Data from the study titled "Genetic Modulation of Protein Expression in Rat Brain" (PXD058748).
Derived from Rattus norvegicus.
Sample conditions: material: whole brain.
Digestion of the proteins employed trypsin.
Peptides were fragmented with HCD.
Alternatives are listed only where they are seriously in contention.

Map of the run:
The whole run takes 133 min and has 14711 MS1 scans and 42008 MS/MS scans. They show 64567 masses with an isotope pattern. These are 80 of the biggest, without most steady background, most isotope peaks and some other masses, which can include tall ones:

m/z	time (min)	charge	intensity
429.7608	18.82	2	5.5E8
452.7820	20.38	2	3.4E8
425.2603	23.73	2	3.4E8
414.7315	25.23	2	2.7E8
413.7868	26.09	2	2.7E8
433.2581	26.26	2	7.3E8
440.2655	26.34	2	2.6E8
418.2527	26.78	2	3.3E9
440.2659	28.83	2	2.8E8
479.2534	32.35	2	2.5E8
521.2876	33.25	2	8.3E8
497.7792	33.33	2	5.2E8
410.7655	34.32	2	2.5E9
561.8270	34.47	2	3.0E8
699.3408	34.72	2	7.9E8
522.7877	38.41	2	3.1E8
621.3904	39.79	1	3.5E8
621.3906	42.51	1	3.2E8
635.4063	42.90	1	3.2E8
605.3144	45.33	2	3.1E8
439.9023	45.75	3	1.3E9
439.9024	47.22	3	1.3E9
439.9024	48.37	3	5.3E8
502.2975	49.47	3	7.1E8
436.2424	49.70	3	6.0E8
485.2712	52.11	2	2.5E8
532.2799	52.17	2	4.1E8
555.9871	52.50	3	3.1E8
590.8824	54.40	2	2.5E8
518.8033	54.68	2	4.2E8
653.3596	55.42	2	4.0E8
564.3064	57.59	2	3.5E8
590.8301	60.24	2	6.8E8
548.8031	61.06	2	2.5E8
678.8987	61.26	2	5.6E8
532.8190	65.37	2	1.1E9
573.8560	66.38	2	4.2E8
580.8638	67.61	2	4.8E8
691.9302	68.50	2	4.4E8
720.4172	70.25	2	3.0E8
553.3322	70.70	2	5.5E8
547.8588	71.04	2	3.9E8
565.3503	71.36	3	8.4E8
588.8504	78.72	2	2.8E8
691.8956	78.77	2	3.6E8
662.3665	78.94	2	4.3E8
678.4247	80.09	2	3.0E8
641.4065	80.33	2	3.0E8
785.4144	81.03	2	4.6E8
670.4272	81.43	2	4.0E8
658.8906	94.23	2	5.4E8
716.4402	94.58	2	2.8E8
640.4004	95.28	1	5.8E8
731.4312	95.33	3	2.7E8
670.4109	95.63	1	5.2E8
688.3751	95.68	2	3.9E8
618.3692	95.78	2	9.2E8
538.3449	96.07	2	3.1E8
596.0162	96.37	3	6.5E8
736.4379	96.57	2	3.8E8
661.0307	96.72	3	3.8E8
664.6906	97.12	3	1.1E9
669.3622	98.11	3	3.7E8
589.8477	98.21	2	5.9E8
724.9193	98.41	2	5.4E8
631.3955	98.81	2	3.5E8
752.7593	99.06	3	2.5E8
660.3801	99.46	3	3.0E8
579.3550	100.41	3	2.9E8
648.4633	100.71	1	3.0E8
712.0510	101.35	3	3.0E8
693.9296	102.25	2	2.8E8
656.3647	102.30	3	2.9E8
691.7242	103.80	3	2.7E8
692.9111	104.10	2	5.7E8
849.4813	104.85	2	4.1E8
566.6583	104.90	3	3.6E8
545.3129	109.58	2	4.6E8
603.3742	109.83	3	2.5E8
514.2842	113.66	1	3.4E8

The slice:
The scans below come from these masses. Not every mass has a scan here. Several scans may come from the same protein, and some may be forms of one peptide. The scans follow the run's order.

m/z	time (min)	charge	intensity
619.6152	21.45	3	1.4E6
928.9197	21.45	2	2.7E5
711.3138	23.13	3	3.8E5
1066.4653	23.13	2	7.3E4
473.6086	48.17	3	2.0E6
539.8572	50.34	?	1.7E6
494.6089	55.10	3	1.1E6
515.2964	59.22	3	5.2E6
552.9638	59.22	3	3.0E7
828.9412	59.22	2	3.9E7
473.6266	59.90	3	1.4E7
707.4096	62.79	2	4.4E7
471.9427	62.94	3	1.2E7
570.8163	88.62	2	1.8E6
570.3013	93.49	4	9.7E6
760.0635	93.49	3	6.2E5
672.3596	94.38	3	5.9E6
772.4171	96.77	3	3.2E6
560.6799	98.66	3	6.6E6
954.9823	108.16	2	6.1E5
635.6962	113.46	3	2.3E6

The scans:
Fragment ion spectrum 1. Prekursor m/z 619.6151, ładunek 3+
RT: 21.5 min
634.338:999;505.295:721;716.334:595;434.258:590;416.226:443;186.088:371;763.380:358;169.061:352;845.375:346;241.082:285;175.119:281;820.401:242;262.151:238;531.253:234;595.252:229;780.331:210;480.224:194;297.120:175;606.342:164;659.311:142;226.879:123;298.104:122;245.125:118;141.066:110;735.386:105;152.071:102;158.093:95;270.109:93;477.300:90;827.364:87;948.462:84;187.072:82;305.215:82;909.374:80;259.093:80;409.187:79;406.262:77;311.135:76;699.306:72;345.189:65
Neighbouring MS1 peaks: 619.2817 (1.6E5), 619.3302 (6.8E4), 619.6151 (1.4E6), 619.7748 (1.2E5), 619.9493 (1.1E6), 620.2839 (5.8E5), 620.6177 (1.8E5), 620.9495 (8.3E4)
Assigned peaks: 158.09 y1-NH3, 169.06 int(EG-H2O), 175.12 y1, 186.09 int(GQ), 187.07 int(EG), 241.08 int(EE-H2O), 245.13 y2-NH3, 259.09 int(EE), 262.15 y2, 305.22 intact tag, 345.19 y3-CH4SO, 406.26 a1, 409.19 y3, 416.23 y4-CH4SO, 434.26 b1, 477.30 a2, 480.22 y4, 505.30 b2, 531.25 y5-CH4SO, 595.25 y5, 606.34 a3, 634.34 b3, 659.31 y6-CH4SO, 716.33 y7-CH4SO, 735.39 a4, 763.38 b4, 780.33 y7, 820.40 b5, 845.38 y8-CH4SO, 909.37 y8, 948.46 b6
Rank 1: (tmtpro)-EAEEGQEGQDAM(ox)SR, 0.99

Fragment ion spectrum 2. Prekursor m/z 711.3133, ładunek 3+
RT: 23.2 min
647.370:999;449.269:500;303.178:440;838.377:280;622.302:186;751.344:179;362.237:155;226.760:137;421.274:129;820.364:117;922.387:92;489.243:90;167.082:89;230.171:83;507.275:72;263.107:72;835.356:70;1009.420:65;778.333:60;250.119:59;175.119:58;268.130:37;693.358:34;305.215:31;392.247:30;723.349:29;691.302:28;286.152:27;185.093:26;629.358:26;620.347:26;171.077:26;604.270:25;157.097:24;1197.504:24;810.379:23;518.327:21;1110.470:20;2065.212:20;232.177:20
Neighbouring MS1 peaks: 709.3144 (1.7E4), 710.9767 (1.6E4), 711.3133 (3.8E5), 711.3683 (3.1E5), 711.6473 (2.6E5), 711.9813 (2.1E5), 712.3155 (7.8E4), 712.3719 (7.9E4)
Assigned peaks: 157.10 int(SP-CO), 167.08 int(SP-H2O), 175.12 y1, 185.09 int(SP), 286.15 y2-NH3, 303.18 y2, 305.22 intact tag, 392.25 b1, 489.24 y4, 507.28 b2, 604.27 y5, 622.30 b3, 691.30 y6, 723.35 a4, 751.34 b4, 778.33 y7, 810.38 a5, 820.36 b5-H2O, 835.36 y8, 838.38 b5, 922.39 y9, 1009.42 y10, 1110.47 y11, 1197.50 y12
Rank 1: (tmtpro)-SDDESPSTSSGSSDADQR, 0.99

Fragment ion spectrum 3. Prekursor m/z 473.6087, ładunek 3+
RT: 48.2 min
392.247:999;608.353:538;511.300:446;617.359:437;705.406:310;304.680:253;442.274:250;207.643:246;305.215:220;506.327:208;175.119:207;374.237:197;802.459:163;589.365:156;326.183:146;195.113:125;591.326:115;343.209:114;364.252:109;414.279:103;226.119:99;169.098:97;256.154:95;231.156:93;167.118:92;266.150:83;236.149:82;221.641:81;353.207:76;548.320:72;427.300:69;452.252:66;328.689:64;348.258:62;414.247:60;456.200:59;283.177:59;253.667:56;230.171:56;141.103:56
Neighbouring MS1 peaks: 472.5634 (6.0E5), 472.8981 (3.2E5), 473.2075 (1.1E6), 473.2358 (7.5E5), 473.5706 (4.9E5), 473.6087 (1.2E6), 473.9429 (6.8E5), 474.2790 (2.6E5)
Assigned peaks: 141.10 int(PA-CO), 167.12 int(PP-CO), 169.10 int(PA), 175.12 y1, 195.11 int(PP), 226.12 int(PQ), 256.15 y5²⁺, 266.15 int(PPA), 304.68 y6²⁺, 305.22 intact tag, 326.18 y3-NH3, 343.21 y3, 353.21 y7²⁺, 364.25 a1, 392.25 b1, 414.25 y4, 511.30 y5, 589.37 a3, 591.33 y6-NH3, 608.35 y6, 617.36 b3, 705.41 y7, 802.46 y8
Rank 1: (tmtpro)-SPQPPPPAPAR, 0.99

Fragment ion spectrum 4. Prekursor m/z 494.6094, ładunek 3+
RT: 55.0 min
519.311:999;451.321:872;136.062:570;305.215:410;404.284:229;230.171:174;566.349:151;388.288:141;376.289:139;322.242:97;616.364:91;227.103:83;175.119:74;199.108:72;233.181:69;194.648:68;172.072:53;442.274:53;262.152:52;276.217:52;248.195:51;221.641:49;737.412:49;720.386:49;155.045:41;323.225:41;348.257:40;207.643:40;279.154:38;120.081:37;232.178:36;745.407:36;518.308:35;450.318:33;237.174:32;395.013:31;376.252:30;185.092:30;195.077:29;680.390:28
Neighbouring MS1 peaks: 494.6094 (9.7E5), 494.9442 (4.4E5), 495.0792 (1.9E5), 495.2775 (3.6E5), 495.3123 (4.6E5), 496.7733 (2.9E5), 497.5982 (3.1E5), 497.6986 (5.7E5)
Assigned peaks: 172.07 int(GN), 199.11 int(PE-CO), 227.10 int(PE), 305.22 intact tag, 376.29 a1, 404.28 b1, 451.32 y1, 519.31 b2, 566.35 y2, 616.36 b3, 680.39 y3, 720.39 y4-NH3, 737.41 y4, 745.41 b4
Rank 1: (tmtpro)-VDPEGNDK(tmtpro), 0.99

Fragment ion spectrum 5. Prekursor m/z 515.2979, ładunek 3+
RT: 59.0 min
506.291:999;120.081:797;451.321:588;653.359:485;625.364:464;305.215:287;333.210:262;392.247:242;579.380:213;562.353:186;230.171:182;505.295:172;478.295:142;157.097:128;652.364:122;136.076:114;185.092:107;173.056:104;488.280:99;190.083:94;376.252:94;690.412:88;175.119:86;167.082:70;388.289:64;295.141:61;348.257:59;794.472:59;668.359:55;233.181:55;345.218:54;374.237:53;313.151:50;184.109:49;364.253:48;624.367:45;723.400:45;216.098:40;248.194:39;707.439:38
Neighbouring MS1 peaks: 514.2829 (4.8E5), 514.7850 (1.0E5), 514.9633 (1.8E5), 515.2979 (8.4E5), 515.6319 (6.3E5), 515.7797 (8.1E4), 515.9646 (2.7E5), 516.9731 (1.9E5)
Assigned peaks: 120.08 imm. F, 157.10 int(PS-CO), 167.08 int(PS-H2O), 185.09 int(PS), 216.10 int(SQ), 295.14 int(PSQ-H2O), 305.22 intact tag, 313.15 int(PSQ), 364.25 a1, 392.25 b1, 451.32 y1, 478.30 a2, 488.28 b2-H2O, 506.29 b2, 562.35 y2-NH3, 579.38 y2, 625.36 a3, 653.36 b3, 690.41 y3-NH3, 707.44 y3, 794.47 y4
Rank 1: (tmtpro)-SNFPSQQK(tmtpro), 0.99

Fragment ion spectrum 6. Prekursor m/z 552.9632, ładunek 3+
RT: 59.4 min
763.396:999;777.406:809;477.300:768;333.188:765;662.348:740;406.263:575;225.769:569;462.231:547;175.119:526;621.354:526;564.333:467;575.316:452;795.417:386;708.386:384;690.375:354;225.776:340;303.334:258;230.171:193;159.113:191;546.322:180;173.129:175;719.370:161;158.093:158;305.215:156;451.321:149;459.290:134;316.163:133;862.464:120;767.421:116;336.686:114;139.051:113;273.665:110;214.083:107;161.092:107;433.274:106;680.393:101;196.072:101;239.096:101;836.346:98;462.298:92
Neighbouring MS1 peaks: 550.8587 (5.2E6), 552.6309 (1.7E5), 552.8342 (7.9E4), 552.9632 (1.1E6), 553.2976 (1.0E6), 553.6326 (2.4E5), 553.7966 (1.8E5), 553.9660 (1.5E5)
Assigned peaks: 158.09 y1-NH3, 175.12 y1, 305.22 intact tag, 316.16 y3-NH3, 333.19 y3, 406.26 b1, 459.29 b2-H2O, 462.23 y4, 477.30 b2, 546.32 b3-H2O, 564.33 b3, 575.32 y5, 621.35 b4, 662.35 y6, 680.39 a5, 690.38 b5-H2O, 708.39 b5, 763.40 y7, 767.42 a6, 777.41 b6-H2O, 795.42 b6, 862.46 y8
Rank 1: (tmtpro)-TASGSSVTSLEGTR, 0.99

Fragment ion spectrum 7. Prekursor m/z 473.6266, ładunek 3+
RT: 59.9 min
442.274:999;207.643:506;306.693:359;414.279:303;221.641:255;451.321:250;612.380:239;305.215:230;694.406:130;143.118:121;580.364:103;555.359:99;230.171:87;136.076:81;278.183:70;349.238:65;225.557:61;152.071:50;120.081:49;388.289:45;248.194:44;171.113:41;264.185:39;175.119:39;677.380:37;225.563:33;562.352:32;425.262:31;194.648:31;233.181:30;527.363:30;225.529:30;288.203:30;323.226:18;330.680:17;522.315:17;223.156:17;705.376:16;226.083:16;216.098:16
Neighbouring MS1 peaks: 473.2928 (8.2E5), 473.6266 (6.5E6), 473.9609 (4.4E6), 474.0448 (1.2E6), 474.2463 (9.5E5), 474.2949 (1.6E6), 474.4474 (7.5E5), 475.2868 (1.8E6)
Assigned peaks: 221.64 b1²⁺, 278.18 b2²⁺, 305.22 intact tag, 414.28 a1, 442.27 b1, 451.32 y1, 527.36 a2, 555.36 b2, 562.35 y2-H2O, 580.36 y2
Rank 1: (tmtpro)-HLQGVEK(tmtpro), 0.70

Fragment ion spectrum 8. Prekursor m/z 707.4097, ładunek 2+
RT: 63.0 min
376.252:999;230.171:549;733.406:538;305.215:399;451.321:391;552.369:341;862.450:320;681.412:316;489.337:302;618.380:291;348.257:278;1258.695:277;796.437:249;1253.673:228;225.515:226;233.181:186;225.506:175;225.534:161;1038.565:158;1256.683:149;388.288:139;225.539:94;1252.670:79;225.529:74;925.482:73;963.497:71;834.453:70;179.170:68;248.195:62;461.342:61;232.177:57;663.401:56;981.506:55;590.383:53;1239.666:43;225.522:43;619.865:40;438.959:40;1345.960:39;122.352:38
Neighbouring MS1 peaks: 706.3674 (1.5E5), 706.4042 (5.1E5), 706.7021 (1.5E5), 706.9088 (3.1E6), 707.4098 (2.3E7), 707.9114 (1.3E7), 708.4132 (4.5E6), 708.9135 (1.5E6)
Assigned peaks: 305.22 intact tag, 348.26 a1, 376.25 b1, 451.32 y1, 461.34 a2, 489.34 b2, 552.37 y2, 590.38 a3, 618.38 b3, 663.40 y3-H2O, 681.41 y3, 733.41 b4, 796.44 y4, 834.45 a5, 862.45 b5, 925.48 y5, 963.50 b6, 1038.57 y6
Rank 1: (tmtpro)-ALEDETK(tmtpro), 0.99

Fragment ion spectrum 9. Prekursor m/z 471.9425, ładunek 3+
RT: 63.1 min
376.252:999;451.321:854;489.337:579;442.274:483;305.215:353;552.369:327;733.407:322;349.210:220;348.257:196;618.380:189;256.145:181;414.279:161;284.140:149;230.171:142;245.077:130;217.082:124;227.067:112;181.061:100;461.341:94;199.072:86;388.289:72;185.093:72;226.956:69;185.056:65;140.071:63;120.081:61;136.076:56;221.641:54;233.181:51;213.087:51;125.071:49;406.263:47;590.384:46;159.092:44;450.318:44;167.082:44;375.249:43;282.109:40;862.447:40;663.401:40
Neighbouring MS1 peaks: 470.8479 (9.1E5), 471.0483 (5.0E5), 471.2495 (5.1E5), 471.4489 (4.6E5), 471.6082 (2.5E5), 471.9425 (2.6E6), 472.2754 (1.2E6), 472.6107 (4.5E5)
Same neutral mass as scan 8, at another charge and at about the same time. Recurring here: scan 8's b1, b2, b3, b4, b5, y1 and y2.
Assigned peaks: 217.08 int(ED-CO), 227.07 int(ED-H2O), 245.08 int(ED), 305.22 intact tag, 348.26 a1, 376.25 b1, 451.32 y1, 461.34 a2, 489.34 b2, 552.37 y2, 590.38 a3, 618.38 b3, 663.40 y3-H2O, 733.41 b4, 862.45 b5
Rank 1: (tmtpro)-ALEDETK(tmtpro), 0.98

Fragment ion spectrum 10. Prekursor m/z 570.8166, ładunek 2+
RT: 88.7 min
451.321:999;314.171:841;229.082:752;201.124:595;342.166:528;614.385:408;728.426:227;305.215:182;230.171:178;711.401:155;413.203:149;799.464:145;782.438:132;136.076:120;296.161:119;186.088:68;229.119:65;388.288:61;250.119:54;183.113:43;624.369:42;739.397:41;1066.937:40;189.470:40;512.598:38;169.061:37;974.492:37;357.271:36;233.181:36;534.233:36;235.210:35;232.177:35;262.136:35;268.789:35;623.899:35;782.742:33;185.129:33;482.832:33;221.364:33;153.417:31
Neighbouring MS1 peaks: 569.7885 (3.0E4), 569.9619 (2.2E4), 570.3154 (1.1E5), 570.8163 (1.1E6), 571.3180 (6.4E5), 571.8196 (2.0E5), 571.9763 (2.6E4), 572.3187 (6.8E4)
Assigned peaks: 136.08 imm. Y, 185.13 int(IA), 186.09 int(AN), 201.12 int(DI-CO), 229.08 b2, 229.12 int(DI), 305.22 intact tag, 314.17 a3, 342.17 b3, 413.20 b4, 451.32 y1, 614.39 y2, 711.40 y3-NH3, 728.43 y3, 782.44 y4-NH3, 799.46 y4
Rank 1: (ac)-ADIANYK(tmtpro), 0.98

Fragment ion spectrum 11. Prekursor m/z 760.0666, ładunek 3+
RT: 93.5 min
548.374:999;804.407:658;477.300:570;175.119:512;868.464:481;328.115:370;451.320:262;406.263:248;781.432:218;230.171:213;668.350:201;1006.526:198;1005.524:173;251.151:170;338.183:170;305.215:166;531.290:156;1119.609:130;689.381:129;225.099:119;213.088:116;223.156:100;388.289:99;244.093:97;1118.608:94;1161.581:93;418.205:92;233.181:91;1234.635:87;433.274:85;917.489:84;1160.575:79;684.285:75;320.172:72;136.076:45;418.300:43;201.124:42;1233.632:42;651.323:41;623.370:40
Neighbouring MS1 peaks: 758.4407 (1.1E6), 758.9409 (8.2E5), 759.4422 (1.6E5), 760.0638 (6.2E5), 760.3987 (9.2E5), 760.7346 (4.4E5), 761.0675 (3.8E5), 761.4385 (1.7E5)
Assigned peaks: 175.12 y1, 201.12 int(SL), 213.09 int(PD), 223.16 int(LH-CO), 225.10 int(HS), 244.09 int(QD), 251.15 int(LH), 305.22 intact tag, 320.17 int(LHS-H2O), 328.12 int(PDD), 338.18 int(LHS), 406.26 b1, 418.21 y3, 477.30 b2, 531.29 y4, 651.32 y5-NH3, 668.35 y5, 684.29 int(PDDLQD), 689.38 b4, 781.43 y6, 804.41 b5, 868.46 y7, 917.49 b6, 1005.52 y8, 1006.53 y8 M+1, 1118.61 y9, 1119.61 y9 M+1, 1160.58 b8, 1161.58 b8 M+1, 1233.63 y10
Rank 1: (tmtpro)-TAPDDLQDLHSLHLQDR, 0.99

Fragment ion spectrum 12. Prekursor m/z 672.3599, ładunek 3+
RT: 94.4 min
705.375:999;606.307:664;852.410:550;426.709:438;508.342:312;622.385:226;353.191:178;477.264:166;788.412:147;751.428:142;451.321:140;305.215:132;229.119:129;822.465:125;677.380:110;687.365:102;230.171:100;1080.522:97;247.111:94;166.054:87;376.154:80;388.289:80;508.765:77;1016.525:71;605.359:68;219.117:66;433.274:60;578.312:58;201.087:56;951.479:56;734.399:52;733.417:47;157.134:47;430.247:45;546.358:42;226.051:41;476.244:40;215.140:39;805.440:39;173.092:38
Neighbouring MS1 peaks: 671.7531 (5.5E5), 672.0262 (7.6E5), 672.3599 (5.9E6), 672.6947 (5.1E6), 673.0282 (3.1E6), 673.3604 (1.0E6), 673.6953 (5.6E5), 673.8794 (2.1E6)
Assigned peaks: 173.09 int(AE-CO), 201.09 int(AE), 219.12 int(VM(ox)-CO), 229.12 int(EV), 247.11 int(VM(ox)), 305.22 intact tag, 376.15 int(EVM(ox)), 451.32 y1, 477.26 b2, 508.34 y2, 578.31 a3, 605.36 y3-NH3, 606.31 b3, 622.39 y3, 677.38 a4, 687.37 b4-H2O, 705.38 b4, 733.42 y4-H2O, 734.40 y4-NH3, 751.43 y4, 788.41 b5-CH4SO, 805.44 y5-NH3, 822.47 y5, 852.41 b5, 951.48 b6, 1016.53 b7-CH4SO, 1080.52 b7
Rank 1: (tmtpro)-GDEVM(ox)VELAENGK(tmtpro), 0.99

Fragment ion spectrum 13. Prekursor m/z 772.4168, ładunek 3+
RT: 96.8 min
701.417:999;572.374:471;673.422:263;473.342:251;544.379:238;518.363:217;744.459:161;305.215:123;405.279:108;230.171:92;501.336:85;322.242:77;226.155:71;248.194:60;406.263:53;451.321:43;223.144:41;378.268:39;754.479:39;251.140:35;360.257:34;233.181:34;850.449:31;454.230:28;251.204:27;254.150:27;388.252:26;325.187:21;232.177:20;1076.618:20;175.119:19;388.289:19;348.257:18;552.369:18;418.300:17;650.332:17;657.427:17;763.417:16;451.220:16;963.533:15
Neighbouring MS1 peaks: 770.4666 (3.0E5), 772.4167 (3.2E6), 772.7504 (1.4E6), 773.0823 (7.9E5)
Assigned peaks: 305.22 intact tag, 406.26 a1, 451.32 y1, 552.37 y2, 650.33 b3, 763.42 b4, 850.45 b5, 963.53 b6, 1076.62 b7
Rank 1: (tmtpro)-EESISILHEEYETK(tmtpro), 0.90

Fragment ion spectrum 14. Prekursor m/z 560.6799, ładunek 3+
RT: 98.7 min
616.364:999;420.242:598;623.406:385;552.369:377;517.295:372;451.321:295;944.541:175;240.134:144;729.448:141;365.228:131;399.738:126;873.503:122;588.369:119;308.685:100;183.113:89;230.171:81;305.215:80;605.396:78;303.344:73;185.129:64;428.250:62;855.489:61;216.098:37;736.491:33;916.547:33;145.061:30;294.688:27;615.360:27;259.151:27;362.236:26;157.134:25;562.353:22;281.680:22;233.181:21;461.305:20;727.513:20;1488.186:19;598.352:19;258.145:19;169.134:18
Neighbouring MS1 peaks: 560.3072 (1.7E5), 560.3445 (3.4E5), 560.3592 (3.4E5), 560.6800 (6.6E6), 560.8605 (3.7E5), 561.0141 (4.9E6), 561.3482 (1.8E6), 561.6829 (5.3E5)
Assigned peaks: 145.06 int(SG), 157.13 int(AI-CO), 185.13 int(AI), 216.10 int(SGA), 240.13 int(LSG-H2O), 258.15 int(LSG), 305.22 intact tag, 420.24 b1, 451.32 y1, 517.30 b2, 552.37 y2, 588.37 a3, 598.35 b3-H2O, 605.40 y3-H2O, 616.36 b3, 623.41 y3, 729.45 b4, 736.49 y4, 855.49 b6-H2O, 873.50 b6, 916.55 a7, 944.54 b7
Rank 1: (tmtpro)-DPVLSGAIATK(tmtpro), 0.99

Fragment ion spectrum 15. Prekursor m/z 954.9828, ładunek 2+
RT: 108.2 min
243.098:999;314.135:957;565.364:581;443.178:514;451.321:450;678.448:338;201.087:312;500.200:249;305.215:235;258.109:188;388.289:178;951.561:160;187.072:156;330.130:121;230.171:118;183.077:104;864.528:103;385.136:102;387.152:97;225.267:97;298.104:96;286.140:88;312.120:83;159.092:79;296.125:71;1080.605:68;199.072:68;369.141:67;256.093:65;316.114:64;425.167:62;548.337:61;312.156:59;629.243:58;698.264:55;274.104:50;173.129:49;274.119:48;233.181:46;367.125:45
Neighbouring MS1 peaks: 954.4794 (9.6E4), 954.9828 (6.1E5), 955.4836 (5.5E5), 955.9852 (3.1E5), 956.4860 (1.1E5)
Assigned peaks: 159.09 imm. W, 183.08 int(EA-H2O), 187.07 int(EG), 201.09 int(EA), 243.10 b2, 256.09 int(GES-H2O), 258.11 int(AEG), 274.10 int(GES), 274.12 int(SW), 286.14 a3, 296.13 b3-H2O, 298.10 int(EGE-H2O), 305.22 intact tag, 312.12 int(EAE-H2O), 314.14 b3, 316.11 int(EGE), 330.13 int(EAE), 387.15 int(EAEG), 425.17 b4-H2O, 443.18 b4, 451.32 y1, 500.20 b5, 548.34 y2-NH3, 565.36 y2, 629.24 b6, 678.45 y3, 698.26 b7-H2O, 864.53 y4, 951.56 y5, 1080.61 y6
Rank 1: (ac)-AEAEGESLESWLNK(tmtpro), 0.99

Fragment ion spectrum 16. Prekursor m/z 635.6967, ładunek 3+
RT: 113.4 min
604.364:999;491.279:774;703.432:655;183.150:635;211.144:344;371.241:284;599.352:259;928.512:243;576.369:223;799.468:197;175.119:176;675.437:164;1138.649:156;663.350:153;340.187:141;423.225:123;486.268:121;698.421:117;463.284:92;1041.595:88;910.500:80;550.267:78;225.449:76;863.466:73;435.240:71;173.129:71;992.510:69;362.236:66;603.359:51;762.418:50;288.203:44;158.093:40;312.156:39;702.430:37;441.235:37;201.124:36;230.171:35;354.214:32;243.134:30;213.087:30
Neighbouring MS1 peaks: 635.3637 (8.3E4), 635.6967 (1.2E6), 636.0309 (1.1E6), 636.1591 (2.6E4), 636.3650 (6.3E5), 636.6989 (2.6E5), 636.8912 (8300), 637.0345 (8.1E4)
Assigned peaks: 158.09 y1-NH3, 173.13 int(TV-CO), 175.12 y1, 183.15 int(PL-CO), 201.12 int(TV), 211.14 int(PL), 243.13 int(EL), 288.20 y2, 340.19 int(PLE), 362.24 b1, 371.24 y3-CH4SO, 435.24 y3, 441.24 int(PLET), 463.28 a2, 486.27 y4-CH4SO, 491.28 b2, 550.27 y4, 576.37 a3, 599.35 y5-CH4SO, 604.36 b3, 663.35 y5, 675.44 a4, 698.42 y6-CH4SO, 703.43 b4, 762.42 y6, 799.47 y7-CH4SO, 863.47 y7, 928.51 y8-CH4SO, 992.51 y8, 1041.60 y9-CH4SO, 1138.65 y10-CH4SO
Rank 1: (tmtpro)-GELVPLETVLDM(ox)LR, 0.99

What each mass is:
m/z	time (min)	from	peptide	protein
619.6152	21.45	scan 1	(tmtpro)-EAEEGQEGQDAM(ox)SR	Unc13a
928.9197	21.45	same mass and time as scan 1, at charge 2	(tmtpro)-EAEEGQEGQDAM(ox)SR	Unc13a
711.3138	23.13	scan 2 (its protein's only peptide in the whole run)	(tmtpro)-SDDESPSTSSGSSDADQR	Ube2e3 (rests on one peptide)
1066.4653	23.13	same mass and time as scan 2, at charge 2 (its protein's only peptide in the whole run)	(tmtpro)-SDDESPSTSSGSSDADQR	Ube2e3 (rests on one peptide)
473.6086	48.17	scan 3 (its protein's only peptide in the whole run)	(tmtpro)-SPQPPPPAPAR	Vgf (rests on one peptide)
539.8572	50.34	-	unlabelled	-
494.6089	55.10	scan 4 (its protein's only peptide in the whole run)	(tmtpro)-VDPEGNDK(tmtpro)	Gtf3c6 (rests on one peptide)
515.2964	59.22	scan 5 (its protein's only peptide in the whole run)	(tmtpro)-SNFPSQQK(tmtpro)	Gart (rests on one peptide)
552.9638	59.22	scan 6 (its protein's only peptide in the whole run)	(tmtpro)-TASGSSVTSLEGTR	Ndrg1 (rests on one peptide)
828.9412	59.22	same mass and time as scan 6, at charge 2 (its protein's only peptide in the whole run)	(tmtpro)-TASGSSVTSLEGTR	Ndrg1 (rests on one peptide)
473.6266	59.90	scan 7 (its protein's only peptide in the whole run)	(tmtpro)-HLQGVEK(tmtpro) (uncertain)	Gsap, if the peptide is right (rests on one peptide)
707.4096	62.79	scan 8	(tmtpro)-ALEDETK(tmtpro)	Myh10
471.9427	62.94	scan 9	(tmtpro)-ALEDETK(tmtpro)	Myh10
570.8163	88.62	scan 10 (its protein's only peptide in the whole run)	(ac)-ADIANYK(tmtpro)	Luzp1 (rests on one peptide)
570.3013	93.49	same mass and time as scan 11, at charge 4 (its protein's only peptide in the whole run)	(tmtpro)-TAPDDLQDLHSLHLQDR	Capn5 (rests on one peptide)
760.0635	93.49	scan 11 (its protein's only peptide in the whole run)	(tmtpro)-TAPDDLQDLHSLHLQDR	Capn5 (rests on one peptide)
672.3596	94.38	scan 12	(tmtpro)-GDEVM(ox)VELAENGK(tmtpro)	Myh10
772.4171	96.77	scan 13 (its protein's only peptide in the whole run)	(tmtpro)-EESISILHEEYETK(tmtpro)	Golga4 (rests on one peptide)
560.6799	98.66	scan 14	(tmtpro)-DPVLSGAIATK(tmtpro)	Chkb
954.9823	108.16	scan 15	(ac)-AEAEGESLESWLNK(tmtpro)	Gga3
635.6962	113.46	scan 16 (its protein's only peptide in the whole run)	(tmtpro)-GELVPLETVLDM(ox)LR	Ak1 (rests on one peptide)

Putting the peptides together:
- Scans 8, 9 and 12: 2 peptides of Myosin-10 (Myh10, Q9JLT0). These scans cover residues 55-67 and 1182-1188 of its 1976 residues.